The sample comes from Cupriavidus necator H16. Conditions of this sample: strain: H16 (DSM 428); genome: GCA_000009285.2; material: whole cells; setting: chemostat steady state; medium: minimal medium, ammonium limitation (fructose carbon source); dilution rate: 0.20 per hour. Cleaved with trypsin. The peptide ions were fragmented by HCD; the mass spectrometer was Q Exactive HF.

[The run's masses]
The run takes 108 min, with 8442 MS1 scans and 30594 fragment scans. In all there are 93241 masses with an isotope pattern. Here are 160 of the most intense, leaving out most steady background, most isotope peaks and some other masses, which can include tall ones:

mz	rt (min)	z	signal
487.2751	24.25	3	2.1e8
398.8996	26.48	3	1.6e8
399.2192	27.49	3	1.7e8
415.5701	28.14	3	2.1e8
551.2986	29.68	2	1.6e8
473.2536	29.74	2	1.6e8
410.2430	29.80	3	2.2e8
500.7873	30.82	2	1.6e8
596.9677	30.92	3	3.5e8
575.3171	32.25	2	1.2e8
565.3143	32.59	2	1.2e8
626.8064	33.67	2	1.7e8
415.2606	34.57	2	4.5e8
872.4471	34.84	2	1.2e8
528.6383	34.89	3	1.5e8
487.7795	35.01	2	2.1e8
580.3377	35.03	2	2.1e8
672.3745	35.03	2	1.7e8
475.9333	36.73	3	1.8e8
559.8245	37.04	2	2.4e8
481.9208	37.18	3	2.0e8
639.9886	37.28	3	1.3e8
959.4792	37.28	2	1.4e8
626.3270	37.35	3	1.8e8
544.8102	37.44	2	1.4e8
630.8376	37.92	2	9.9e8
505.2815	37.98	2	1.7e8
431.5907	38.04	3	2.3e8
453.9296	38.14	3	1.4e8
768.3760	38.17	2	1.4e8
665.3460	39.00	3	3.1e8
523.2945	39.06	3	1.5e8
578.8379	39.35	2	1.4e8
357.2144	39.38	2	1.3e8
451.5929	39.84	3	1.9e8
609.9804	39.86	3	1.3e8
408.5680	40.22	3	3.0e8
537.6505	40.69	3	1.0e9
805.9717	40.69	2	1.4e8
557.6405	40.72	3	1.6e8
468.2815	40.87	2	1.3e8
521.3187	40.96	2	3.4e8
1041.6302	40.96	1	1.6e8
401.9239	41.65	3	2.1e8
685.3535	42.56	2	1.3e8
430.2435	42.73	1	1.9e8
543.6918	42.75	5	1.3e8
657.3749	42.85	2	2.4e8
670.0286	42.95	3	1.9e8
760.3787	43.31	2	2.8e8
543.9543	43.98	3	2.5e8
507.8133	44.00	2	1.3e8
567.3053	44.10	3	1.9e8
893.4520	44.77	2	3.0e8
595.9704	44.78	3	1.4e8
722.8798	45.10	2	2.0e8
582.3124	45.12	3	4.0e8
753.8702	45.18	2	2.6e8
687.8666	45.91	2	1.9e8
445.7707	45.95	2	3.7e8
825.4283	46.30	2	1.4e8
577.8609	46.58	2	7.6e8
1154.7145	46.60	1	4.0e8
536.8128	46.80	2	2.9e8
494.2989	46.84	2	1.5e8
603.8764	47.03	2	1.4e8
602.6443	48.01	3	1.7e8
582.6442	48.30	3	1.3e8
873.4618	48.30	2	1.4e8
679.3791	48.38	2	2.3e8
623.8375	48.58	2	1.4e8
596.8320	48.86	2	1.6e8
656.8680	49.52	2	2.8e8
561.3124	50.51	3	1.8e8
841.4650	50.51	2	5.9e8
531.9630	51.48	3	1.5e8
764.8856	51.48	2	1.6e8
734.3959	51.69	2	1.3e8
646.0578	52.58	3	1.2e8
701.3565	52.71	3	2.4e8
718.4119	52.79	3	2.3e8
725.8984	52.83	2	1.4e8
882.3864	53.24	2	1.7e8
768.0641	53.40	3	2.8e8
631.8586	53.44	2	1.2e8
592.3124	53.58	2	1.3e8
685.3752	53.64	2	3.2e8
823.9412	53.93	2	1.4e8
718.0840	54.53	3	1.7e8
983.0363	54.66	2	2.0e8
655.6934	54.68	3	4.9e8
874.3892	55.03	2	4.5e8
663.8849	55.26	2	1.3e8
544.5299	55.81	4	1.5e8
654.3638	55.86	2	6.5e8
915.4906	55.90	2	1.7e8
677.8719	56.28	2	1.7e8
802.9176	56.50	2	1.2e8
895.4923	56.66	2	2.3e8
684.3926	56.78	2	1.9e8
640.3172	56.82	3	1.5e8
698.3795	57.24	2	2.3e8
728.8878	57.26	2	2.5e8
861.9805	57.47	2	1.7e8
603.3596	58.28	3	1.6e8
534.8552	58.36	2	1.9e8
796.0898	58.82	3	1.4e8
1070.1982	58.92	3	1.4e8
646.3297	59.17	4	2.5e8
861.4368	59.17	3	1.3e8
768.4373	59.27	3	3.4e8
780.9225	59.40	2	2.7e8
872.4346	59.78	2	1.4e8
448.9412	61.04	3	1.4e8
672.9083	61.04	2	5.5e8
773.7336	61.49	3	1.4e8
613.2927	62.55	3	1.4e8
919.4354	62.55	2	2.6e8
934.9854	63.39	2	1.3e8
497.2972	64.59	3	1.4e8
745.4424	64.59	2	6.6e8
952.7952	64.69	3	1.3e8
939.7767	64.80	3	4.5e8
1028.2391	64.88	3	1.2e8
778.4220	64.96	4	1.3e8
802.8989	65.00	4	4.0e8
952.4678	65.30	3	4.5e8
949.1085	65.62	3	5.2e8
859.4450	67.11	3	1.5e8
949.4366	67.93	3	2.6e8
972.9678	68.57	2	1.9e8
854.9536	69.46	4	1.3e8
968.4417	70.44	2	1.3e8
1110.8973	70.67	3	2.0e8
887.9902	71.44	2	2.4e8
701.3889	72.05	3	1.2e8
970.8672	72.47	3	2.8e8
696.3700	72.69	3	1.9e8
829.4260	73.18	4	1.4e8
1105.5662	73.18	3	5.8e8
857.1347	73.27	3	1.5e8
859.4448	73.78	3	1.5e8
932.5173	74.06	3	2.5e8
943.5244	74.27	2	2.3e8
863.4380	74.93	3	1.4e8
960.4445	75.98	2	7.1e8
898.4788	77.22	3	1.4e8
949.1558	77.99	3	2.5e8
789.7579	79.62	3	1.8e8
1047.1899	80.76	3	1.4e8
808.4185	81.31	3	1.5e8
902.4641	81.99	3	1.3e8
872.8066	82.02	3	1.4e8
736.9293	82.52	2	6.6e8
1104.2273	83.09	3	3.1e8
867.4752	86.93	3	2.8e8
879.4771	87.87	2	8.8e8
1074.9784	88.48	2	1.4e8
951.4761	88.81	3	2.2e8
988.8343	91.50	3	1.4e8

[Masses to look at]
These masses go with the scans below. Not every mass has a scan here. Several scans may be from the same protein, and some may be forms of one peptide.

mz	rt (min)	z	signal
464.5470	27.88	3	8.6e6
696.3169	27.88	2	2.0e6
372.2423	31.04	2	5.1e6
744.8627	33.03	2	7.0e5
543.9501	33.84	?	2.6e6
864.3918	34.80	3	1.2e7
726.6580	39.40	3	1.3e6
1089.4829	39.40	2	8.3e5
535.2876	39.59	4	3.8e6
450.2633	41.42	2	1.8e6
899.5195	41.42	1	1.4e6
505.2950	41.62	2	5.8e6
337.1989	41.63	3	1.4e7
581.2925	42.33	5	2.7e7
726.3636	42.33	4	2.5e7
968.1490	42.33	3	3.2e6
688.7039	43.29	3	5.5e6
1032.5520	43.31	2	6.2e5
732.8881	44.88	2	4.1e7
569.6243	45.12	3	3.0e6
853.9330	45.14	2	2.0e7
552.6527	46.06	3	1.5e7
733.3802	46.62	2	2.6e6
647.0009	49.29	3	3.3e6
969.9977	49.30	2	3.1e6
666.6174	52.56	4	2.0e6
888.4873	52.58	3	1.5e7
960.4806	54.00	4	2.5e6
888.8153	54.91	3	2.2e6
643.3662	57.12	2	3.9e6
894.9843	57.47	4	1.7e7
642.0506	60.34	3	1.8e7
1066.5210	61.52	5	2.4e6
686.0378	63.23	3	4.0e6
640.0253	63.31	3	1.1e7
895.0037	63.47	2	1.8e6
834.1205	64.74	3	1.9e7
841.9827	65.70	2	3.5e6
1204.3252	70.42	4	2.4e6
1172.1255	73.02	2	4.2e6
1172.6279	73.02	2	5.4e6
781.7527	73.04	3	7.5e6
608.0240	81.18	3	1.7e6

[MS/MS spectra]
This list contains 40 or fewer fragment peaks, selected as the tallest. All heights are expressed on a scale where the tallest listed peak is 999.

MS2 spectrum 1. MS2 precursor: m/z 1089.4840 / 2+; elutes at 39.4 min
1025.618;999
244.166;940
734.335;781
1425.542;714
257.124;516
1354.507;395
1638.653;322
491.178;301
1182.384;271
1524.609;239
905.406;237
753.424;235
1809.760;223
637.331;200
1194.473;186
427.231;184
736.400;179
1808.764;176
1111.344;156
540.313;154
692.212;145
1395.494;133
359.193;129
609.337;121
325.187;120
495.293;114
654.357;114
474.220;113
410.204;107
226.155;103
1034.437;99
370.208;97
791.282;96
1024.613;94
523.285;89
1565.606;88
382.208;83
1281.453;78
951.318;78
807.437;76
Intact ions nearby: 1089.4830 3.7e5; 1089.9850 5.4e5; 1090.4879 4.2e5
Fragment assignments:
244.17  y2
359.19  y3
474.22  y4
734.34  y6
905.41  y8
1034.44  y9
1194.47  y10
1354.51  y11
1425.54  y12
1524.61  y13
1638.65  y14
1808.76  y16
257.12  b3
370.21  b4
427.23  b5
540.31  b6
654.36  b7
753.42  b8
226.16  y2-H2O
410.20  b5-NH3
523.29  b6-NH3
637.33  b7-NH3
736.40  b8-NH3
807.44  b9-NH3
491.18  VAC(cam)C(cam) internal
1809.76  y16 isotope
What it could be:
#1 AGQLGLNVAC(cam)C(cam)EGNPYDDPK, 99%

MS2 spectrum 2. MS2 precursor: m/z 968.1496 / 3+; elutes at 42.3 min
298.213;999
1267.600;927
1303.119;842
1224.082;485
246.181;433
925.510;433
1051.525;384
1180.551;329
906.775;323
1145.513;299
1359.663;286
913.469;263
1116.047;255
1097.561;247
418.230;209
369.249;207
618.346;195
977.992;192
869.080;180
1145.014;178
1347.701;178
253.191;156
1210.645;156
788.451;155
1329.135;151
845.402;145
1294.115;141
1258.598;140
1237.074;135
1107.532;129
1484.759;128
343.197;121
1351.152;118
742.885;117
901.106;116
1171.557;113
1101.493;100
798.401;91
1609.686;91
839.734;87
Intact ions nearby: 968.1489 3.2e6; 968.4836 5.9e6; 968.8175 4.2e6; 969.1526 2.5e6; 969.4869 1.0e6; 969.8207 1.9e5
Fragment assignments:
246.18  y2
418.23  y4
618.35  y6
788.45  y8
925.51  y9
1097.56  y11
1210.65  y12
1347.70  y13
1484.76  y14
742.89  y14 2+
913.47  y17 2+
977.99  y18 2+
1051.53  y19 2+
1116.05  y20 2+
1224.08  y22 2+
1267.60  y23 2+
1303.12  y24 2+
869.08  y24 3+
1359.66  y25 2+
906.78  y25 3+
298.21  b3
369.25  b4
1329.14  b25 2+
343.20  y3-H2O
798.40  y15-NH3 2+
1107.53  y20-NH3 2+
1171.56  y21-H2O 2+
1258.60  y23-H2O 2+
1294.12  y24-H2O 2+
1351.15  y25-NH3 2+
What it could be:
#1 ALLASSEEFENVQHHLGDHGITVGDVK, 99%

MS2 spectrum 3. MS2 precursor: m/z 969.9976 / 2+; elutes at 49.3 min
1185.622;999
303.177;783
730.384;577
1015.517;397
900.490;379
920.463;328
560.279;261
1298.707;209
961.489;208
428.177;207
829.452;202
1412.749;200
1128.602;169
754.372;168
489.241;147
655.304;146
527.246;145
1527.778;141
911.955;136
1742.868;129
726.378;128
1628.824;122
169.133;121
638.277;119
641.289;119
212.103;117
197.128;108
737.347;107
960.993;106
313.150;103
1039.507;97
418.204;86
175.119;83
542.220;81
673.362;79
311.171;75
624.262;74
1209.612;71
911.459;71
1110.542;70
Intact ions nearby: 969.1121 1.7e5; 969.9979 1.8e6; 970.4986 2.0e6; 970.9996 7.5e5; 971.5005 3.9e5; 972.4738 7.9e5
Fragment assignments:
175.12  y1
303.18  y2
418.20  y3
489.24  y4
560.28  y5
673.36  y6
730.38  y7
829.45  y8
900.49  y9
1015.52  y10
1128.60  y11
1185.62  y12
1298.71  y13
1412.75  y14
1527.78  y15
1628.82  y16
1742.87  y17
920.46  y18 2+
197.13  b2
311.17  b3
527.25  b5
641.29  b6
754.37  b7
1039.51  b10
1110.54  b11
1209.61  b12
911.46  y18-H2O 2+
911.96  y18-NH3 2+
624.26  b6-NH3
737.35  b7-NH3
169.13  a2
726.38  a7
960.99  prec-H2O 2+
961.49  prec-NH3 2+
212.10  PN internal
313.15  PNT internal
428.18  PNTD internal
542.22  PNTDN internal
655.30  PNTDNL internal
What it could be:
#1 VPNTDNLGLDAVGLAADQR, 99%

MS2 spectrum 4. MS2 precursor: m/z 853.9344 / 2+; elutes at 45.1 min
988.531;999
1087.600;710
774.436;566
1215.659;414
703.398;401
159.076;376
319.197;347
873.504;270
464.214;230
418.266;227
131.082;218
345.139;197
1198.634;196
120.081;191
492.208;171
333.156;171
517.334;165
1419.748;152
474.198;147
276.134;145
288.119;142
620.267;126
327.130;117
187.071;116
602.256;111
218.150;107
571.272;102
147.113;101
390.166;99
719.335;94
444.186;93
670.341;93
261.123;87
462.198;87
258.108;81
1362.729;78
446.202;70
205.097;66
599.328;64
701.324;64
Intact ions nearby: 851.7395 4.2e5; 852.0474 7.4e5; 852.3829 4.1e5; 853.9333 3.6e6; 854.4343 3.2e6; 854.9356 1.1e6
Fragment assignments:
147.11  y1
218.15  y2
319.20  y3
418.27  y4
517.33  y5
703.40  y7
774.44  y8
873.50  y9
988.53  y10
1087.60  y11
1215.66  y12
1362.73  y13
1419.75  y14
159.08  b2
288.12  b3
345.14  b4
492.21  b5
620.27  b6
719.34  b7
1198.63  y12-NH3
599.33  y12-H2O 2+
327.13  b4-H2O
474.20  b5-H2O
602.26  b6-H2O
701.32  b7-H2O
131.08  a2
464.21  a5
187.07  EG internal
205.10  GF internal
258.11  AEG internal
276.13  FQ internal
333.16  GFQ internal
462.20  EGFQ internal
120.08  F immonium
What it could be:
#1 SAEGFQVDVAGEVVTAK, 99%

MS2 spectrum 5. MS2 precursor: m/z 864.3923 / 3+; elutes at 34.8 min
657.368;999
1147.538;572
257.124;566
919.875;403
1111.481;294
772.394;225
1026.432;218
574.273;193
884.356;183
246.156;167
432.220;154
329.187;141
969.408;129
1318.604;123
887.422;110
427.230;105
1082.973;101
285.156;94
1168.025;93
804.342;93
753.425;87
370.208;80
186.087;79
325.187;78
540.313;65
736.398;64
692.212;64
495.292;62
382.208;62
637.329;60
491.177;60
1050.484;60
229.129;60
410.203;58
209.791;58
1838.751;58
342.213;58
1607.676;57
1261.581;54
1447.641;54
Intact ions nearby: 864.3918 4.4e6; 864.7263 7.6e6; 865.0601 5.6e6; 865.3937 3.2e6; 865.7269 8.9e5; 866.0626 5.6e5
Compared with scan 1, the neutral mass is about 413.20 Da heavier. The peaks in common include scan 1's b3, b4, b5, b6 and b8. Moved by the same mass: scan 1's y2 to 657.37 (y6 here), y3 to 772.39 (y7 here), y4 to 887.42 (y8 here), y6 to 1147.54 (y10 here), y8 to 1318.60 (y12 here).
Fragment assignments:
246.16  y2
432.22  y4
657.37  y6
329.19  y6 2+
772.39  y7
887.42  y8
1050.48  y9
1147.54  y10
574.27  y10 2+
1261.58  y11
1318.60  y12
1447.64  y13
1607.68  y14
804.34  y14 2+
884.36  y15 2+
1838.75  y16
919.88  y16 2+
969.41  y17 2+
1026.43  y18 2+
1082.97  y19 2+
1111.48  y20 2+
1168.03  y21 2+
257.12  b3
370.21  b4
427.23  b5
540.31  b6
753.43  b8
410.20  b5-NH3
637.33  b7-NH3
736.40  b8-NH3
229.13  a3
342.21  a4
186.09  GQ internal
285.16  GLN internal
491.18  VAC(cam)C(cam) internal
What it could be:
#1 AGQLGLNVAC(cam)C(cam)EGNPYDDPKGEAR, 99%

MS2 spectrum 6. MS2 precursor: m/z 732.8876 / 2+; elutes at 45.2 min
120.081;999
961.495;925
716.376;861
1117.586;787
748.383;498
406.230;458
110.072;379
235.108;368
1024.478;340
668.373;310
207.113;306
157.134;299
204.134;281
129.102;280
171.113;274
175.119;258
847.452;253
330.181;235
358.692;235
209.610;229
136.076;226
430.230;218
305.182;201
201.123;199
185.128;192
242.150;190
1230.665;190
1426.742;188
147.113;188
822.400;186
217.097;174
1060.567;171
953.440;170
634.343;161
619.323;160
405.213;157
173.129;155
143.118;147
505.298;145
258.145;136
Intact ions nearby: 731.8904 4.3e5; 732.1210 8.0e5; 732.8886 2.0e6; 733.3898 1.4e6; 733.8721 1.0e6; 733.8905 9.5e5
Fragment assignments:
147.11  y1
204.13  y2
305.18  y3
406.23  y4
505.30  y5
634.34  y6
748.38  y7
847.45  y8
961.50  y9
1060.57  y10
1117.59  y11
1230.67  y12
235.11  b2
405.21  b4
129.10  y1-H2O
217.10  b2-H2O
330.18  b3-H2O
207.11  a2
173.13  SL-CO internal
201.12  SL internal
258.15  SLG internal
120.08  F immonium
What it could be:
#1 FSLGVNVNEVTTGK, 99%
Another precursor seems to contribute: LGATVAMGEVAGDFK/2 at m/z 733.37, with b2 171.11, b3 242.15, y8 822.40, y9 953.44, y10 1024.48

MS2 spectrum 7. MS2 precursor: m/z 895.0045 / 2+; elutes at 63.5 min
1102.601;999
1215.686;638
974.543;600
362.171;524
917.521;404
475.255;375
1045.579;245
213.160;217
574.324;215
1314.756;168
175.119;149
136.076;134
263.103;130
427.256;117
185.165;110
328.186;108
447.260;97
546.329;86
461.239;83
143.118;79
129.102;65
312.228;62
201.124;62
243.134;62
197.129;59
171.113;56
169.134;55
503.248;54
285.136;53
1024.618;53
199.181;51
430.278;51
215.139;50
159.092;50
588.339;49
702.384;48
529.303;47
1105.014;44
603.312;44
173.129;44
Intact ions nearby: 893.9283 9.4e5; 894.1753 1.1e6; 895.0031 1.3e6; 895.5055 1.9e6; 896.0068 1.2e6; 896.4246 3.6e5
Fragment assignments:
175.12  y1
430.28  y4
917.52  y9
974.54  y10
1045.58  y11
1102.60  y12
1215.69  y13
1314.76  y14
263.10  b2
362.17  b3
475.26  b4
574.32  b5
447.26  a4
546.33  a5
143.12  IG-CO internal
171.11  IG internal
185.17  VL-CO internal
213.16  VL internal
312.23  VLV internal
328.19  DVL internal
427.26  DVLV internal
136.08  Y immonium
What it could be:
#1 FDVLVIGAGPGGYIAAIR, 99%

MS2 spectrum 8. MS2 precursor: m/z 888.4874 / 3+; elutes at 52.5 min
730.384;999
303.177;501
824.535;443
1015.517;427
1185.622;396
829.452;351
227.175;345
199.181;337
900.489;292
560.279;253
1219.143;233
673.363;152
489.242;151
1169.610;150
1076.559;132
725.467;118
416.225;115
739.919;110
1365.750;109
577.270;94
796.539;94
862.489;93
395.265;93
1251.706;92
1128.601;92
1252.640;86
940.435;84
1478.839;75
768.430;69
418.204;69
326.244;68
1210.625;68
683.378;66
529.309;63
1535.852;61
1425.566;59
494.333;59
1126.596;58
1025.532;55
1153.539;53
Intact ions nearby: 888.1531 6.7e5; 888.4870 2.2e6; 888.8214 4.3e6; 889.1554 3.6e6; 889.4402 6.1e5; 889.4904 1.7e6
Relative to scan 3, this peptide measures about 724.46 Da heavier. The peaks in common include scan 3's y5, y6, y7, y8, y9, y10, y11 and y12. Shifted by that mass: that scan's b5 to 1251.71 (b12 here), b6 to 1365.75 (b13 here), b7 to 1478.84 (b14 here).
Fragment assignments:
303.18  y2
418.20  y3
489.24  y4
560.28  y5
673.36  y6
730.38  y7
829.45  y8
900.49  y9
1015.52  y10
1128.60  y11
1185.62  y12
1076.56  y21 2+
1169.61  y23 2+
1219.14  y24 2+
227.18  b2
326.24  b3
725.47  b7
824.54  b8
1251.71  b12
1365.75  b13
683.38  b13 2+
1478.84  b14
739.92  b14 2+
1535.85  b15
768.43  b15 2+
1210.63  y24-NH3 2+
395.27  b4-H2O
494.33  b5-H2O
199.18  a2
796.54  a8
What it could be:
#1 LIVSVGRVPNTDNLGLDAVGLAADQR, 99%

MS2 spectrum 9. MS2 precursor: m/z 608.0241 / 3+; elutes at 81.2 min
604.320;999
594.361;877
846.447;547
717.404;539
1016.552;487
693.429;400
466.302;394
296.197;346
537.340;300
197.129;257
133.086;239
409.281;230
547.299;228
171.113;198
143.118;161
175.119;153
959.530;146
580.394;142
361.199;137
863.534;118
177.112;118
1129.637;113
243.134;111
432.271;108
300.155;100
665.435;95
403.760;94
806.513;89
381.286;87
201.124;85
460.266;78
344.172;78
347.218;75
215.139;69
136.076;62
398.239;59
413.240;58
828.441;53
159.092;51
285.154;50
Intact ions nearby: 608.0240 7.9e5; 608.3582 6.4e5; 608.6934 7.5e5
Fragment assignments:
175.12  y1
361.20  y2
460.27  y3
547.30  y4
604.32  y5
717.40  y6
846.45  y7
959.53  y8
1016.55  y9
1129.64  y10
197.13  b2
296.20  b3
409.28  b4
466.30  b5
537.34  b6
594.36  b7
693.43  b8
806.51  b9
863.53  b10
344.17  y2-NH3
828.44  y7-H2O
381.29  a4
665.44  a8
143.12  IG-CO internal
171.11  IG internal
215.14  LE-CO internal
243.13  LE internal
285.15  GAGV internal
300.16  GLE internal
413.24  IGLE internal
159.09  W immonium
What it could be:
#1 (+26)-LGVIGAGVIGLELGSVWR, 85%
#2 another sequence or form, 15%

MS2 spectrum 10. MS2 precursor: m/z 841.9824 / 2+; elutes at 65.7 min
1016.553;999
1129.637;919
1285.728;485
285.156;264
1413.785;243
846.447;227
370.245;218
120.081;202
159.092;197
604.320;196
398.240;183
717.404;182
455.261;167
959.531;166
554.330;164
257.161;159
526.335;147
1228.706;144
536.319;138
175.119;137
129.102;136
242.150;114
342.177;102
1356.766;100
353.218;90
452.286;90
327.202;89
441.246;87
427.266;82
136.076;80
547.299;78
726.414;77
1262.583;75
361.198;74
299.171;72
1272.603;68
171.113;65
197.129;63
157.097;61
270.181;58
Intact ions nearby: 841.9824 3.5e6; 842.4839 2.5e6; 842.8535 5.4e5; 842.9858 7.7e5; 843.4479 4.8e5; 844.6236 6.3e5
Relative to scan 9, the neutral mass is about 139.10 Da lighter. Shared peaks include that scan's y2, y4, y5, y6, y7, y8, y9 and y10. Shifted by that mass: scan 9's b3 to 157.10 (b2 here), b4 to 270.18 (b3 here), b5 to 327.20 (b4 here), b6 to 398.24 (b5 here), b7 to 455.26 (b6 here).
Fragment assignments:
175.12  y1
361.20  y2
547.30  y4
604.32  y5
717.40  y6
846.45  y7
959.53  y8
1016.55  y9
1129.64  y10
1228.71  y11
1285.73  y12
1356.77  y13
1413.79  y14
157.10  b2
270.18  b3
327.20  b4
398.24  b5
455.26  b6
554.33  b7
536.32  b7-H2O
129.10  a2
370.25  a5
427.27  a6
526.34  a7
171.11  IG internal
242.15  IGA internal
285.16  GAGV internal
299.17  IGAG internal
159.09  W immonium
What it could be:
#1 GVIGAGVIGLELGSVWR, 99%

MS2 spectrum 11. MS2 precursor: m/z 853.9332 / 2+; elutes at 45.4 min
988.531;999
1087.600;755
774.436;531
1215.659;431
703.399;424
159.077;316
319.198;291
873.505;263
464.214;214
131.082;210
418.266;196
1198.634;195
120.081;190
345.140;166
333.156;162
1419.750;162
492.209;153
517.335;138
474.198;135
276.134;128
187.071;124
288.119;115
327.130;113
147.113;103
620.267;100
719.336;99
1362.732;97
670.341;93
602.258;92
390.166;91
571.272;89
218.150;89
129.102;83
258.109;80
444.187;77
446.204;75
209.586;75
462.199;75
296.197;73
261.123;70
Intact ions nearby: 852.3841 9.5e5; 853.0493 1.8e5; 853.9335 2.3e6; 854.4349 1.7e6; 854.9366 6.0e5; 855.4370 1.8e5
Same precursor as scan 4 and at about the same time. Recurring here: that scan's y7, y8, y9, y10, y11, y12, y13 and y14.
Fragment assignments:
147.11  y1
218.15  y2
319.20  y3
418.27  y4
517.34  y5
703.40  y7
774.44  y8
873.51  y9
988.53  y10
1087.60  y11
1215.66  y12
1362.73  y13
1419.75  y14
159.08  b2
288.12  b3
345.14  b4
492.21  b5
620.27  b6
719.34  b7
129.10  y1-H2O
1198.63  y12-NH3
327.13  b4-H2O
474.20  b5-H2O
602.26  b6-H2O
131.08  a2
464.21  a5
187.07  EG internal
258.11  AEG internal
276.13  FQ internal
333.16  GFQ internal
462.20  EGFQ internal
120.08  F immonium
What it could be:
#1 SAEGFQVDVAGEVVTAK, 99%

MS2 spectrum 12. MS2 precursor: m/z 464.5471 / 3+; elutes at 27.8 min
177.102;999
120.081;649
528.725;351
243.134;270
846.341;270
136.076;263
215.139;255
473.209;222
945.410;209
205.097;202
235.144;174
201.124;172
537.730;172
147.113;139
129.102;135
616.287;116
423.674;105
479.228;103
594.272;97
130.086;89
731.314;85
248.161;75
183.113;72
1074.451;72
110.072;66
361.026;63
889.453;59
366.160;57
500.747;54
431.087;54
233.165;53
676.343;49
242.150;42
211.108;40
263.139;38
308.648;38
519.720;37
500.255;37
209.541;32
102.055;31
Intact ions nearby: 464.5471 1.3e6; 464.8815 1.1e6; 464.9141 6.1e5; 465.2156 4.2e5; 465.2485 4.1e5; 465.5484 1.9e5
Fragment assignments:
147.11  y1
248.16  y2
479.23  y4
616.29  y5
308.65  y5 2+
731.31  y6
366.16  y6 2+
846.34  y7
423.67  y7 2+
945.41  y8
473.21  y8 2+
1074.45  y9
537.73  y9 2+
594.27  y10 2+
205.10  b2
129.10  y1-H2O
130.09  y1-NH3
528.73  y9-H2O 2+
177.10  a2
215.14  IE-CO internal
243.13  IE internal
102.06  E immonium
110.07  H immonium
120.08  F immonium
What it could be:
#1 GFIEVDDHC(cam)ATK, 99%

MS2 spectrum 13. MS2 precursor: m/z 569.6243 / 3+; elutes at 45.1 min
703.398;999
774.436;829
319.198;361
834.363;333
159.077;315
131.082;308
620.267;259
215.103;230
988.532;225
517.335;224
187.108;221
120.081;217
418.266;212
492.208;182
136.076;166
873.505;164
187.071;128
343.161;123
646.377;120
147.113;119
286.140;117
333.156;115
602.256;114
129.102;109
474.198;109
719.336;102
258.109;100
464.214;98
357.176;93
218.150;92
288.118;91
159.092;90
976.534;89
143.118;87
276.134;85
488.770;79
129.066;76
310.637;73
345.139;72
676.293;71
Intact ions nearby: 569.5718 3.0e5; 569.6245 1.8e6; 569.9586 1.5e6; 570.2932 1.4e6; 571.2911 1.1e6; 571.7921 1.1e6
The same neutral mass as scan 11, at another charge and at about the same time. Shared peaks include that scan's y2, y3, y4, y5, y7, y8, y9 and y10.
Fragment assignments:
147.11  y1
218.15  y2
319.20  y3
418.27  y4
517.34  y5
646.38  y6
703.40  y7
774.44  y8
873.51  y9
988.53  y10
159.08  b2
288.12  b3
345.14  b4
492.21  b5
620.27  b6
719.34  b7
834.36  b8
129.10  y1-H2O
474.20  b5-H2O
602.26  b6-H2O
131.08  a2
464.21  a5
129.07  AG internal
187.07  EG internal
187.11  VD-CO internal
215.10  VD internal
258.11  AEG internal
276.13  FQ internal
286.14  DVA internal
333.16  GFQ internal
343.16  QVD internal
357.18  VAGE internal
120.08  F immonium
What it could be:
#1 SAEGFQVDVAGEVVTAK, 99%

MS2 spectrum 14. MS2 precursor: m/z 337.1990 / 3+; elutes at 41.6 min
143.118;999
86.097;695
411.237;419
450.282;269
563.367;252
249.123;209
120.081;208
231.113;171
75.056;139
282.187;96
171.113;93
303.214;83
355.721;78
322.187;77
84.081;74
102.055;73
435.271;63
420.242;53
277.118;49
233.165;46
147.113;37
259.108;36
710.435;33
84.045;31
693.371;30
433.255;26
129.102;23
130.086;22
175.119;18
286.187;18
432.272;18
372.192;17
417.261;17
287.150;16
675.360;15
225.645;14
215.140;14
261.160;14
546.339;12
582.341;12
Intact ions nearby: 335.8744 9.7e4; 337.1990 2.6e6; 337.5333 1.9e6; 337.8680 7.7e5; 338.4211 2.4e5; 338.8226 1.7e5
Fragment assignments:
147.11  y1
303.21  y2
450.28  y3
225.65  y3 2+
563.37  y4
282.19  y4 2+
710.44  y5
355.72  y5 2+
420.24  y6 2+
171.11  b2
129.10  y1-H2O
130.09  y1-NH3
286.19  y2-NH3
432.27  y3-H2O
433.26  y3-NH3
546.34  y4-NH3
411.24  y6-H2O 2+
143.12  a2
233.17  FL-CO internal
249.12  EF-CO internal
259.11  EF-H2O internal
261.16  FL internal
277.12  EF internal
417.26  LFR internal
84.05  E-H2O immonium
84.08  K-NH3 immonium
86.10  L/I immonium
102.06  E immonium
120.08  F immonium
What it could be:
#1 GIEFLFRK, 99%

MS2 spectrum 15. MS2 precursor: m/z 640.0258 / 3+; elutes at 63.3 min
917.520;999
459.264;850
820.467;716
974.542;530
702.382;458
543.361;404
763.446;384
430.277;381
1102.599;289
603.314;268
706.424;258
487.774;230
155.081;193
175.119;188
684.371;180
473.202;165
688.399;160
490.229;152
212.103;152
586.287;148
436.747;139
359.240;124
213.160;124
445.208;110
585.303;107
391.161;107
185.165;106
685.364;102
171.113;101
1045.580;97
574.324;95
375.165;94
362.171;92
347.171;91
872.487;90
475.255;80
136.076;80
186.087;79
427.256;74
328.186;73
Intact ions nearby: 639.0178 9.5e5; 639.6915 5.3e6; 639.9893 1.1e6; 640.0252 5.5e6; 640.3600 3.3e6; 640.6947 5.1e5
Fragment assignments:
175.12  y1
359.24  y3
430.28  y4
543.36  y5
706.42  y6
763.45  y7
820.47  y8
917.52  y9
459.26  y9 2+
974.54  y10
487.77  y10 2+
1045.58  y11
1102.60  y12
391.16  b3
490.23  b4
603.31  b5
702.38  b6
872.49  b8
473.20  b4-NH3
585.30  b5-H2O
586.29  b5-NH3
684.37  b6-H2O
155.08  GP internal
171.11  IG internal
185.17  VL-CO internal
186.09  GAG internal
212.10  GPG internal
213.16  VL internal
328.19  DVL internal
362.17  FDV internal
375.17  PGGY internal
427.26  DVLV internal
475.26  FDVL internal
136.08  Y immonium
What it could be:
#1 QFDVLVIGAGPGGYIAAIR selected as M+1, 99%

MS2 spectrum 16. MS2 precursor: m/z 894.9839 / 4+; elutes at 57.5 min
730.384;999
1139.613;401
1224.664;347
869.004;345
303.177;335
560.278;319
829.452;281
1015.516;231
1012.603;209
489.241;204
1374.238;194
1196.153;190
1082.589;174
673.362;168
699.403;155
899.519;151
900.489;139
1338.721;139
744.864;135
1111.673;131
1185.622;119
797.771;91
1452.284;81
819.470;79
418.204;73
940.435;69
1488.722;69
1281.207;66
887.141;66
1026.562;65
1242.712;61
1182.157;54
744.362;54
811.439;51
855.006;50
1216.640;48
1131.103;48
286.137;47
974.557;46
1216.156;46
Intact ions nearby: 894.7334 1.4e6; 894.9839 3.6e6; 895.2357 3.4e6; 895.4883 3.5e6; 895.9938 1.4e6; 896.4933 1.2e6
Fragment assignments:
303.18  y2
418.20  y3
489.24  y4
560.28  y5
673.36  y6
730.38  y7
829.45  y8
900.49  y9
1015.52  y10
1185.62  y12
1026.56  b9
819.47  b15 2+
869.00  b16 2+
974.56  b18 2+
1082.59  b20 2+
1139.61  b21 2+
1196.15  b22 2+
797.77  b22 3+
1224.66  b23 2+
1281.21  b24 2+
1338.72  b25 2+
1374.24  b26 2+
1452.28  b28 2+
811.44  y8-H2O
1131.10  b21-NH3 2+
1216.16  b23-NH3 2+
286.14  GLD internal
What it could be:
#1 AQTLEVDRLIVSVGRVPNTDNLGLDAVGLAADQR selected as M+1, 99%

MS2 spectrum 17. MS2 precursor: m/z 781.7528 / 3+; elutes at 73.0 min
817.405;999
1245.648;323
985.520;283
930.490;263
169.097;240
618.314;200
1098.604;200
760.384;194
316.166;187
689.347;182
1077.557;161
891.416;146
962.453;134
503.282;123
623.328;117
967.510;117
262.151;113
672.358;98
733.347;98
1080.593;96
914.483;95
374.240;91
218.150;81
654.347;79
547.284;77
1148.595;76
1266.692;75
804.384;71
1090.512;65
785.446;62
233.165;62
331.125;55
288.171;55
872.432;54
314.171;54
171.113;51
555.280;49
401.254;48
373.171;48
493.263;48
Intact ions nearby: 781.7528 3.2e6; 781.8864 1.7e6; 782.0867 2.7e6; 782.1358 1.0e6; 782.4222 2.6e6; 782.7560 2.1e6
Fragment assignments:
218.15  y2
374.24  y4
503.28  y5
618.31  y6
689.35  y7
760.38  y8
817.41  y9
930.49  y10
1077.56  y11
1148.60  y12
1245.65  y13
623.33  y13 2+
171.11  b2
373.17  b4
672.36  b7
785.45  b8
914.48  b9
985.52  b10
1098.60  b11
1266.69  b13
555.28  b6-H2O
654.35  b7-H2O
967.51  b10-H2O
1080.59  b11-H2O
169.10  PA internal
314.17  LEA internal
316.17  PAF internal
What it could be:
#1 LGSDVTVLEALPAFLGAADEGVAK, 99%

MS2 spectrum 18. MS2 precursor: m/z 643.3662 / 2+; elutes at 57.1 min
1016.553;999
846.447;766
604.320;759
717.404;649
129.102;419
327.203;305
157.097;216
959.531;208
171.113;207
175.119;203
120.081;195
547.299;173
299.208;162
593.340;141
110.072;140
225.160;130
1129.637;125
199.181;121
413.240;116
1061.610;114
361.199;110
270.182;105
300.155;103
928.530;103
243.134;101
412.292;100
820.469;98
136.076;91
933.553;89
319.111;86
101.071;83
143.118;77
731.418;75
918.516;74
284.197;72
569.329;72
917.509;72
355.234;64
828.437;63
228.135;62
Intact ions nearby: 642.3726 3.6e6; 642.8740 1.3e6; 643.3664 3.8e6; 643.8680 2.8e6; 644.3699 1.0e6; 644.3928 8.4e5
Compared with scan 10, this peptide measures about 397.23 Da lighter. Recurring here: that scan's y2, y4, y5, y6, y7, y8, y9 and y10.
Fragment assignments:
175.12  y1
361.20  y2
547.30  y4
604.32  y5
717.40  y6
846.45  y7
959.53  y8
1016.55  y9
1129.64  y10
157.10  b2
270.18  b3
327.20  b4
569.33  b6
828.44  y7-H2O
129.10  a2
299.21  a4
143.12  IG-CO internal
171.11  IG internal
243.13  LE internal
284.20  IGL internal
300.16  GLE internal
413.24  IGLE internal
What it could be:
#1 GVIGLELGSVWR, 99%

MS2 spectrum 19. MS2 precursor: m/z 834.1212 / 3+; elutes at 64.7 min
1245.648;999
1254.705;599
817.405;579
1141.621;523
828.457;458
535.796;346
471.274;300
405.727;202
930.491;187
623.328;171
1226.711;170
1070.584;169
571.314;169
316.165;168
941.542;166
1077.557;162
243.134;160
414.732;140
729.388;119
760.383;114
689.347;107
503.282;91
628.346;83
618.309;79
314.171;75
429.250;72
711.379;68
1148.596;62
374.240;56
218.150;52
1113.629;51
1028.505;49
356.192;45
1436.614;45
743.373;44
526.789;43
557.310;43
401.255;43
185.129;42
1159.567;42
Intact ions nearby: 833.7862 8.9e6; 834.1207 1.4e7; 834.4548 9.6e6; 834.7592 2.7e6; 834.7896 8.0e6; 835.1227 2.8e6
Fragment assignments:
218.15  y2
374.24  y4
503.28  y5
618.31  y6
689.35  y7
760.38  y8
817.41  y9
930.49  y10
1077.56  y11
1148.60  y12
1245.65  y13
623.33  y13 2+
628.35  b6
729.39  b7
828.46  b8
414.73  b8 2+
941.54  b9
471.27  b9 2+
1070.58  b10
535.80  b10 2+
1141.62  b11
571.31  b11 2+
1254.71  b12
711.38  b7-H2O
356.19  b7-H2O 2+
405.73  b8-H2O 2+
526.79  b10-H2O 2+
1113.63  a11
1226.71  a12
185.13  AL internal
243.13  LE internal
314.17  LEA internal
316.17  PAF internal
429.25  LPAF internal
557.31  PAFLGA internal
What it could be:
#1 RLGSDVTVLEALPAFLGAADEGVAK selected as M+1, 99%

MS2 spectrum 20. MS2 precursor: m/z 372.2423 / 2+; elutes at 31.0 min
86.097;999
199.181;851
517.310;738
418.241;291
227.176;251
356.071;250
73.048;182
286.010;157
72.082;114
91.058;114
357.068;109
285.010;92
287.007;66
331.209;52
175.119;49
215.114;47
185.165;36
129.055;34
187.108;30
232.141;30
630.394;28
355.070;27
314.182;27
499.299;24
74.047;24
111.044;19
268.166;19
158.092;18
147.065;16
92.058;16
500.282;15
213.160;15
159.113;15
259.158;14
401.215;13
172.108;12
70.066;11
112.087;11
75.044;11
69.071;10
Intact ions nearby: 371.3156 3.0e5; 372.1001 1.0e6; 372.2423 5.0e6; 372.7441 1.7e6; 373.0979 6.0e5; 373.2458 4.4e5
Fragment assignments:
175.12  y1
232.14  y2
331.21  y3
418.24  y4
517.31  y5
259.16  y5 2+
630.39  y6
227.18  b2
158.09  y1-NH3
215.11  y2-NH3
314.18  y3-NH3
401.22  y4-NH3
499.30  y5-H2O
500.28  y5-NH3
199.18  a2
159.11  VS-CO internal
185.17  IV-CO internal
187.11  VS internal
213.16  IV internal
72.08  V immonium
86.10  L/I immonium
112.09  R-NH3 immonium
What it could be:
#1 LIVSVGR, 99%

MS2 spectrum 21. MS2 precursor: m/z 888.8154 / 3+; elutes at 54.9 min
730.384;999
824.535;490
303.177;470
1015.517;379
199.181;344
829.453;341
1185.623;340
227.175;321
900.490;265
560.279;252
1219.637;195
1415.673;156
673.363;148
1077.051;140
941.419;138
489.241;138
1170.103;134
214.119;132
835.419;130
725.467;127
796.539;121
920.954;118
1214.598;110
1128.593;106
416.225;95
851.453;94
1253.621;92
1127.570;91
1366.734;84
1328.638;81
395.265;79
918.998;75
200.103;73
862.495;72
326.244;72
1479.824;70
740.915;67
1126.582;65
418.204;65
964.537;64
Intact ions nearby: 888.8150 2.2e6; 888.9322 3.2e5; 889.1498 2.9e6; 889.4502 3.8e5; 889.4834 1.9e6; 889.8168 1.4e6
Relative to scan 8, this peptide measures about 0.98 Da heavier. Recurring here: scan 8's y5, y6, y7, y8, y9, y10, y11 and y12. Shifted by that mass, divided by the ion's charge: scan 8's b13 to 1366.73, b14 to 1479.82, y21 2+ to 1077.05, y23 2+ to 1170.10, y24 2+ to 1219.64.
Fragment assignments:
303.18  y2
418.20  y3
489.24  y4
560.28  y5
673.36  y6
730.38  y7
829.45  y8
900.49  y9
1015.52  y10
1128.59  y11
1185.62  y12
920.95  y18 2+
1077.05  y21 2+
1126.58  y22 2+
1170.10  y23 2+
1219.64  y24 2+
227.18  b2
326.24  b3
725.47  b7
824.54  b8
1366.73  b13
1479.82  b14
395.27  b4-H2O
199.18  a2
796.54  a8
What it could be:
#1 LIVSVGRVPNTDN(deam)LGLDAVGLAADQR, 65%
#2 LIVSVGRVPN(deam)TDNLGLDAVGLAADQR, 30%

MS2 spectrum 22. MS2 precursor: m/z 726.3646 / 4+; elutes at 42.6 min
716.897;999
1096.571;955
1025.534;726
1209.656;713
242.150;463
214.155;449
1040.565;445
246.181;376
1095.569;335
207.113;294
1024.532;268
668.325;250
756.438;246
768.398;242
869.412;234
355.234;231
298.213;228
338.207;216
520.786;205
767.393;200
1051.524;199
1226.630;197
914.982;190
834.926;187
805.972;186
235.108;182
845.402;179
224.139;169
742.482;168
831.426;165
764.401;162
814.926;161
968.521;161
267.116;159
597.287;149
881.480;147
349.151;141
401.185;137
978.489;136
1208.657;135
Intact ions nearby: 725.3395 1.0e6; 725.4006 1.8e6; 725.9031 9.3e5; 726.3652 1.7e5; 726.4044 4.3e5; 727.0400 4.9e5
Same neutral mass as scan 2, at another charge and at about the same time. The peaks in common include scan 2's b3, y2 and y19 2+.
Fragment assignments:
246.18  y2
1051.52  y19 2+
845.40  y23 3+
298.21  b3
What it could be:
#1 ALLASSEEFENVQHHLGDHGITVGDVK, 60%
#2 another sequence or form, 40%

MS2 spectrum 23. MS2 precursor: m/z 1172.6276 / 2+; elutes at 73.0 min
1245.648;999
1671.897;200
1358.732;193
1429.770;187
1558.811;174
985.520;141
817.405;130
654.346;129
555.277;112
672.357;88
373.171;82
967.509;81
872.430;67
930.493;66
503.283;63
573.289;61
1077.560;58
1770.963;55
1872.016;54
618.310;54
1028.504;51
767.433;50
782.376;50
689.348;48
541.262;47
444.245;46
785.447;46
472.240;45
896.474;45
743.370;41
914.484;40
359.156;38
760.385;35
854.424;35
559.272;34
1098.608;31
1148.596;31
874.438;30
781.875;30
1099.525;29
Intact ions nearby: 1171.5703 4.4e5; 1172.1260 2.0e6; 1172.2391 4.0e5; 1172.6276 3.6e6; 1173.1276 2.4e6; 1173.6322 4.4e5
Fragment assignments:
503.28  y5
618.31  y6
689.35  y7
760.39  y8
817.41  y9
930.49  y10
1077.56  y11
1148.60  y12
1245.65  y13
1358.73  y14
1429.77  y15
1558.81  y16
1671.90  y17
1770.96  y18
1872.02  y19
373.17  b4
472.24  b5
573.29  b6
672.36  b7
785.45  b8
914.48  b9
985.52  b10
1098.61  b11
555.28  b6-H2O
654.35  b7-H2O
767.43  b8-H2O
896.47  b9-H2O
967.51  b10-H2O
444.25  a5
359.16  GSDV internal
What it could be:
#1 LGSDVTVLEALPAFLGAADEGVAK selected as M+1, 99%

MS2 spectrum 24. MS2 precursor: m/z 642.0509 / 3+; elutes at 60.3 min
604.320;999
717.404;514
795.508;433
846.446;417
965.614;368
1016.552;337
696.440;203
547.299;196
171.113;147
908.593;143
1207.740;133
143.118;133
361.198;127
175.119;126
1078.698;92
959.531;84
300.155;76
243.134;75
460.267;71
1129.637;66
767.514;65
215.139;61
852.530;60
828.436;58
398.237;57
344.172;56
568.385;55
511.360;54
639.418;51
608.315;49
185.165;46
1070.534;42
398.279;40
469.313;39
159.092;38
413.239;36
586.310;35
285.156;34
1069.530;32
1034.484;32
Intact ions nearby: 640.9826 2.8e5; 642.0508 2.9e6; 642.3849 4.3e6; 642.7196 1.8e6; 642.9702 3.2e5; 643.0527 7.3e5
Against scan 10, the neutral mass is about 241.18 Da heavier. Shared peaks include scan 10's y2, y4, y5, y6, y7, y8, y9 and y10. Moved by the same mass: that scan's b2 to 398.28 (b4 here), b3 to 511.36 (b5 here), b4 to 568.39 (b6 here), b5 to 639.42 (b7 here), b6 to 696.44 (b8 here).
Fragment assignments:
175.12  y1
361.20  y2
460.27  y3
547.30  y4
604.32  y5
717.40  y6
846.45  y7
959.53  y8
1016.55  y9
1129.64  y10
398.28  b4
511.36  b5
568.39  b6
639.42  b7
696.44  b8
795.51  b9
908.59  b10
965.61  b11
1078.70  b12
1207.74  b13
344.17  y2-NH3
586.31  y5-H2O
828.44  y7-H2O
767.51  a9
143.12  LG-CO internal
171.11  LG internal
215.14  LE-CO internal
243.13  LE internal
285.16  GAGV internal
300.16  GLE internal
413.24  IGLE internal
159.09  W immonium
What it could be:
#1 KLGVIGAGVIGLELGSVWR, 99%

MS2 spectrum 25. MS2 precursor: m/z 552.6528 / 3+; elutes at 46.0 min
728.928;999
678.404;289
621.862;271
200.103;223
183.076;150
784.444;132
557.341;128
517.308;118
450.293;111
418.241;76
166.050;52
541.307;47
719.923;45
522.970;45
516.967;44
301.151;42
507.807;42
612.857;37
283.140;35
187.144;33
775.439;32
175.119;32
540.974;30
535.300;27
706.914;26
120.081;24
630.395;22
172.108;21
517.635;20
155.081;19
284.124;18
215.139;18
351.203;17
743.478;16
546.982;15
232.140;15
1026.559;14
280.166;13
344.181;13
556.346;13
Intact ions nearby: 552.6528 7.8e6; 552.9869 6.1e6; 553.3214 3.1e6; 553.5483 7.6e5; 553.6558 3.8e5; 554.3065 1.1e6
Relative to scan 20, this peptide measures about 912.47 Da heavier. Recurring here: that scan's y1, y2, y4, y5 and y6.
Fragment assignments:
175.12  y1
232.14  y2
418.24  y4
517.31  y5
630.40  y6
743.48  y7
450.29  y8 2+
507.81  y9 2+
557.34  y10 2+
621.86  y11 2+
678.40  y12 2+
728.93  y13 2+
200.10  b2
301.15  b3
1026.56  b9
612.86  y11-H2O 2+
719.92  y13-H2O 2+
784.44  y14-NH3 2+
183.08  b2-NH3
283.14  b3-H2O
284.12  b3-NH3
172.11  a2
546.98  prec-NH3 3+
187.14  TL-CO internal
215.14  TL internal
344.18  TLE internal
What it could be:
#1 AQTLEVDRLIVSVGR, 99%

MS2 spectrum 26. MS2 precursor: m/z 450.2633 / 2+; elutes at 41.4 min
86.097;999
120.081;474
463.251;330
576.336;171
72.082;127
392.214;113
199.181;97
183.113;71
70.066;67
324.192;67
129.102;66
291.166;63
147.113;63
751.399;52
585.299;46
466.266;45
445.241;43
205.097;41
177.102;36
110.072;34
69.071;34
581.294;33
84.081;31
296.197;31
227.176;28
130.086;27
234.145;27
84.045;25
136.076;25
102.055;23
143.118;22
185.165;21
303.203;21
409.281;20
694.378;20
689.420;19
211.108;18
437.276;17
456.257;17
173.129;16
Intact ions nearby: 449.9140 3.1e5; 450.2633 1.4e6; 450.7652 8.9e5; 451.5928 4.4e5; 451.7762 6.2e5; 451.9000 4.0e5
Fragment assignments:
147.11  y1
234.15  y2
291.17  y3
392.21  y4
463.25  y5
576.34  y6
689.42  y7
211.11  b2
324.19  b3
437.28  b4
129.10  y1-H2O
130.09  y1-NH3
445.24  y5-H2O
84.05  a1
183.11  a2
296.20  a3
409.28  a4
199.18  II-CO internal
227.18  II internal
72.08  V immonium
84.08  K-NH3 immonium
86.10  L/I immonium
What it could be:
#1 (pyro)-QVIIATGSK, 99%

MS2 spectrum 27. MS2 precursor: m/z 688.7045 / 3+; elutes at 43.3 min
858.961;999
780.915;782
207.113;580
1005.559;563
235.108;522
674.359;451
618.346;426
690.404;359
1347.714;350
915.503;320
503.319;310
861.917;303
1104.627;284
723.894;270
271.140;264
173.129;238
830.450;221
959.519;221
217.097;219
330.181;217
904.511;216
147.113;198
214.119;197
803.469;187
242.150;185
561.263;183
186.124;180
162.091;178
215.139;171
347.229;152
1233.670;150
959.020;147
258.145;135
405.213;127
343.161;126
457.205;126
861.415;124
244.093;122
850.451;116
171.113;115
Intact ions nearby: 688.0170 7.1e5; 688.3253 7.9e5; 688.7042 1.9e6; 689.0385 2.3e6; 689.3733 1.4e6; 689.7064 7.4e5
Compared with scan 6, the neutral mass is about 599.33 Da heavier. The peaks in common include scan 6's b2, b4 and y1. Moved by the same mass: that scan's y2 to 803.47 (y8 here), y3 to 904.51 (y9 here), y4 to 1005.56 (y10 here), y5 to 1104.63 (y11 here), y6 to 1233.67 (y12 here).
Fragment assignments:
147.11  y1
347.23  y3
503.32  y5
618.35  y6
803.47  y8
904.51  y9
1005.56  y10
1104.63  y11
1233.67  y12
1347.71  y13
674.36  y13 2+
780.92  y15 2+
830.45  y16 2+
858.96  y17 2+
915.50  y18 2+
959.02  y19 2+
235.11  b2
405.21  b4
215.14  y4-NH3 2+
217.10  b2-H2O
330.18  b3-H2O
207.11  a2
171.11  LG internal
186.12  GK internal
214.12  VN internal
244.09  NE internal
258.15  SLG internal
271.14  GVN internal
343.16  VNE internal
457.21  NVNE internal
959.52  y19 2+ isotope
What it could be:
#1 FSLGVNVNEVTTGKN(deam)GVTVK, 99%

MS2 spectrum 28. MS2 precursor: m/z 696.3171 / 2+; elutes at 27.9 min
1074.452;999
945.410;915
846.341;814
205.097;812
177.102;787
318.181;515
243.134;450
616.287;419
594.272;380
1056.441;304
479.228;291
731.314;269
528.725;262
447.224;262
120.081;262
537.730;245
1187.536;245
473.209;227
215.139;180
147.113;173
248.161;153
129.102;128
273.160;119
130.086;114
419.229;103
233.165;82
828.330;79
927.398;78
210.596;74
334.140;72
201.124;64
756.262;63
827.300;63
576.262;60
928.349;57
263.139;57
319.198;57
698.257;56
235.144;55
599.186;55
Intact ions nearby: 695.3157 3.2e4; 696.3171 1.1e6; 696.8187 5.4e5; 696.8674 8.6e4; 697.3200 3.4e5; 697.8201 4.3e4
Same neutral mass as scan 12, in a different charge state and at about the same time. The peaks in common include that scan's y5, y6, y7, y8, y8 2+, y9, y9 2+ and y10 2+.
Fragment assignments:
147.11  y1
248.16  y2
319.20  y3
479.23  y4
616.29  y5
731.31  y6
846.34  y7
945.41  y8
473.21  y8 2+
1074.45  y9
537.73  y9 2+
1187.54  y10
594.27  y10 2+
205.10  b2
318.18  b3
447.22  b4
129.10  y1-H2O
130.09  y1-NH3
828.33  y7-H2O
927.40  y8-H2O
1056.44  y9-H2O
528.73  y9-H2O 2+
177.10  a2
419.23  a4
215.14  IE-CO internal
243.13  IE internal
120.08  F immonium
What it could be:
#1 GFIEVDDHC(cam)ATK, 99%

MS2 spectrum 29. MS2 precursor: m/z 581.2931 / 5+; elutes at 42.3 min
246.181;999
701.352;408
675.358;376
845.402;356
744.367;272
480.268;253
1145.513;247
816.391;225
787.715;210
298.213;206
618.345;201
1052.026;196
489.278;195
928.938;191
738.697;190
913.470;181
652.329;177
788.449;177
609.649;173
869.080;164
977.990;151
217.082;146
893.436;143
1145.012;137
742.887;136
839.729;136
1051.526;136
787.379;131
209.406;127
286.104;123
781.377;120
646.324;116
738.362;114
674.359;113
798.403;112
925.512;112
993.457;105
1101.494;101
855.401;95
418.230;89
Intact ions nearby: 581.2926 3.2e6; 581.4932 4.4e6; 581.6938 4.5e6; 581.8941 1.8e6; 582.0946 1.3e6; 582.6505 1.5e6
Same neutral mass as scan 2, in a different charge state and at about the same time. The peaks in common include scan 2's y6, y8, y9, y14 2+, y17 2+, y18 2+, y19 2+ and y24 3+.
Fragment assignments:
246.18  y2
418.23  y4
618.35  y6
788.45  y8
925.51  y9
674.36  y13 2+
742.89  y14 2+
913.47  y17 2+
977.99  y18 2+
652.33  y18 3+
1051.53  y19 2+
701.35  y19 3+
744.37  y20 3+
787.38  y21 3+
816.39  y22 3+
845.40  y23 3+
869.08  y24 3+
298.21  b3
798.40  y15-NH3 2+
217.08  SE internal
787.72  y21 3+ isotope
1052.03  y19 2+ isotope
What it could be:
#1 ALLASSEEFENVQHHLGDHGITVGDVK, 99%

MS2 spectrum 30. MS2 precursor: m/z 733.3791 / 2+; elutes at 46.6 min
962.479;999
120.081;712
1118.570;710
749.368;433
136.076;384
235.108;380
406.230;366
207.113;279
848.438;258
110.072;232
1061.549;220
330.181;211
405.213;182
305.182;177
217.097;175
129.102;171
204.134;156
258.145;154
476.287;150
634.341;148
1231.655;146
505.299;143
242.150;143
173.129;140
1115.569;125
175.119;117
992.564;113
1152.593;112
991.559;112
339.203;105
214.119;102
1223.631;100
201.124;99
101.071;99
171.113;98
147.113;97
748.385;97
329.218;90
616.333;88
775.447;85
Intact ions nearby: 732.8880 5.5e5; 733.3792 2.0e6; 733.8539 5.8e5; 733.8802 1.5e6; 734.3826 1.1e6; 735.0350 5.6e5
Against scan 6, the neutral mass is about 0.98 Da heavier. Recurring here: that scan's b2, b4, y1, y2, y3, y4, y5 and y6. Moved by the same mass: scan 6's y7 to 749.37, y8 to 848.44, y9 to 962.48, y10 to 1061.55, y11 to 1118.57.
Fragment assignments:
147.11  y1
204.13  y2
305.18  y3
406.23  y4
505.30  y5
634.34  y6
749.37  y7
848.44  y8
962.48  y9
1061.55  y10
1118.57  y11
1231.66  y12
616.33  y12 2+
235.11  b2
405.21  b4
129.10  y1-H2O
217.10  b2-H2O
330.18  b3-H2O
207.11  a2
171.11  LG internal
173.13  SL-CO internal
201.12  SL internal
214.12  VN internal
258.15  SLG internal
120.08  F immonium
What it could be:
#1 FSLGVNVN(deam)EVTTGK, 98%

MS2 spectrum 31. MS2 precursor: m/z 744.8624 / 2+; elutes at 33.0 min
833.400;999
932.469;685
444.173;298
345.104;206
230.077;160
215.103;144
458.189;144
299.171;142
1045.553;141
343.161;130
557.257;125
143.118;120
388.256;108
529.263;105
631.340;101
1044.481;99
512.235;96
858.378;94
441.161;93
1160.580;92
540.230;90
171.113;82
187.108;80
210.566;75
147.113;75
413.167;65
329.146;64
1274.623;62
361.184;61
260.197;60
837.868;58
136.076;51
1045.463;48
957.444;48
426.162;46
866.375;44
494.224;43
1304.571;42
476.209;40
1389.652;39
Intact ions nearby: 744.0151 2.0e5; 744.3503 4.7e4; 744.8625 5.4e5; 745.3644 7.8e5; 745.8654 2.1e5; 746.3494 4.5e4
Fragment assignments:
147.11  y1
260.20  y2
388.26  y4
631.34  y6
833.40  y8
932.47  y9
1045.55  y10
1160.58  y11
1274.62  y12
1389.65  y13
215.10  b2
329.15  b3
444.17  b4
557.26  b5
858.38  b8
426.16  b4-H2O
540.23  b5-NH3
187.11  a2
529.26  a5
230.08  DN internal
343.16  NDL internal
345.10  DND internal
458.19  DNDL internal
What it could be:
#1 VDNDLVSDNEGALK, 99%

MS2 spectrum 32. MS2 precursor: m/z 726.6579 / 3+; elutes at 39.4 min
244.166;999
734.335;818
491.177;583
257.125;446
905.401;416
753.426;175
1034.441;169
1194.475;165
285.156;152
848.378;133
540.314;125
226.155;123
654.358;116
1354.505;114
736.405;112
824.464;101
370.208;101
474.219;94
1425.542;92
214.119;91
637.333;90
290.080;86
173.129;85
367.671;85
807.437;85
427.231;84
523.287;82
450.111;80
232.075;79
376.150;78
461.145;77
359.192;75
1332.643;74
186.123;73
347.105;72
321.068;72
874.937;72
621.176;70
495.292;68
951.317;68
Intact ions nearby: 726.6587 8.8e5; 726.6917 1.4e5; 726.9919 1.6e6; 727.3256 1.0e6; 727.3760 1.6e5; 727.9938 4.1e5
Same neutral mass as scan 1, at another charge and at about the same time. Recurring here: that scan's y3, y4, y6, y8, y9, y10, y11 and y12.
Fragment assignments:
244.17  y2
359.19  y3
474.22  y4
734.34  y6
367.67  y6 2+
848.38  y7
905.40  y8
1034.44  y9
1194.48  y10
1354.51  y11
1425.54  y12
257.13  b3
370.21  b4
427.23  b5
540.31  b6
654.36  b7
753.43  b8
824.46  b9
226.16  y2-H2O
523.29  b6-NH3
637.33  b7-NH3
736.41  b8-NH3
807.44  b9-NH3
186.12  NV-CO internal
214.12  NV internal
232.08  AC(cam) internal
285.16  GLN internal
290.08  C(cam)E internal
321.07  C(cam)C(cam) internal
347.11  C(cam)EG internal
376.15  PYD internal
450.11  C(cam)C(cam)E internal
461.15  C(cam)EGN internal
491.18  VAC(cam)C(cam) internal
What it could be:
#1 AGQLGLNVAC(cam)C(cam)EGNPYDDPK, 99%

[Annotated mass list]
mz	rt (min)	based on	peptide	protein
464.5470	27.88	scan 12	GFIEVDDHC(cam)ATK	odhL
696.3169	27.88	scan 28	GFIEVDDHC(cam)ATK	odhL
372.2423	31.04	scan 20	LIVSVGR	odhL
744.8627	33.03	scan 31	VDNDLVSDNEGALK	odhL
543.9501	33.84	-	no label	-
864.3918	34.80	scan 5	AGQLGLNVAC(cam)C(cam)EGNPYDDPKGEAR	odhL
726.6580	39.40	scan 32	AGQLGLNVAC(cam)C(cam)EGNPYDDPK	odhL
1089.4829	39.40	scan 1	AGQLGLNVAC(cam)C(cam)EGNPYDDPK	odhL
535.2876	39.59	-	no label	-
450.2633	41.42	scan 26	(pyro)-QVIIATGSK	odhL
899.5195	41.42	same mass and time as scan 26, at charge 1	(pyro)-QVIIATGSK	odhL
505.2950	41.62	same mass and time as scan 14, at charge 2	GIEFLFRK	odhL
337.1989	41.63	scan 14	GIEFLFRK	odhL
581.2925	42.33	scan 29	ALLASSEEFENVQHHLGDHGITVGDVK	odhL
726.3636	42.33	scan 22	ALLASSEEFENVQHHLGDHGITVGDVK (uncertain)	odhL, if the peptide is right
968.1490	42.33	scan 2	ALLASSEEFENVQHHLGDHGITVGDVK	odhL
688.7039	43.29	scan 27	FSLGVNVNEVTTGKN(deam)GVTVK	odhL
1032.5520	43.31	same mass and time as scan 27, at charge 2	FSLGVNVNEVTTGKN(deam)GVTVK	odhL
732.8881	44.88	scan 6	FSLGVNVNEVTTGK	odhL
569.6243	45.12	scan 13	SAEGFQVDVAGEVVTAK	odhL
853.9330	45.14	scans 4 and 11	SAEGFQVDVAGEVVTAK	odhL
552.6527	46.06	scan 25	AQTLEVDRLIVSVGR	odhL
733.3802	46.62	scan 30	FSLGVNVN(deam)EVTTGK	odhL
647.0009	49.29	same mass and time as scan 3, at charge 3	VPNTDNLGLDAVGLAADQR	odhL
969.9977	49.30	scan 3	VPNTDNLGLDAVGLAADQR	odhL
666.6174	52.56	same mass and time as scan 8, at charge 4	LIVSVGRVPNTDNLGLDAVGLAADQR	odhL
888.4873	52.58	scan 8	LIVSVGRVPNTDNLGLDAVGLAADQR	odhL
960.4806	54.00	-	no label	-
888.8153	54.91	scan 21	LIVSVGRVPNTDN(deam)LGLDAVGLAADQR (site uncertain)	odhL
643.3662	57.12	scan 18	GVIGLELGSVWR	odhL
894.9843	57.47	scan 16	AQTLEVDRLIVSVGRVPNTDNLGLDAVGLAADQR selected as M+1	odhL
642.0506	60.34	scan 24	KLGVIGAGVIGLELGSVWR	odhL
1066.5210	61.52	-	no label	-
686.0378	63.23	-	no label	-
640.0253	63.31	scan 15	QFDVLVIGAGPGGYIAAIR selected as M+1	odhL
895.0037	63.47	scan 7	FDVLVIGAGPGGYIAAIR	odhL
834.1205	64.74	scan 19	RLGSDVTVLEALPAFLGAADEGVAK selected as M+1	odhL
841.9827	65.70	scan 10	GVIGAGVIGLELGSVWR	odhL
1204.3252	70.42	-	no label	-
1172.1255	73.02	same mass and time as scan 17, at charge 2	LGSDVTVLEALPAFLGAADEGVAK	odhL
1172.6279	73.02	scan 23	LGSDVTVLEALPAFLGAADEGVAK selected as M+1	odhL
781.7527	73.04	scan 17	LGSDVTVLEALPAFLGAADEGVAK	odhL
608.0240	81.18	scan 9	(+26)-LGVIGAGVIGLELGSVWR	odhL

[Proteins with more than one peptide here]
- Scans 1, 2, 3, 4, 5, 6, 7, 8, 9, 10, 11, 12, 13, 14, 15, 16, 17, 18, 19, 20, 21, 23, 24, 25, 26, 27, 28, 29, 30, 31 and 32: 23 peptides of Dihydrolipoyl dehydrogenase (odhL, P52992). These scans cover residues 4-46, 61-87, 107-114, 130-155, 164-177, 184-227, 240-259 and 267-312 of its 474 residues. Scan 22 may belong here too.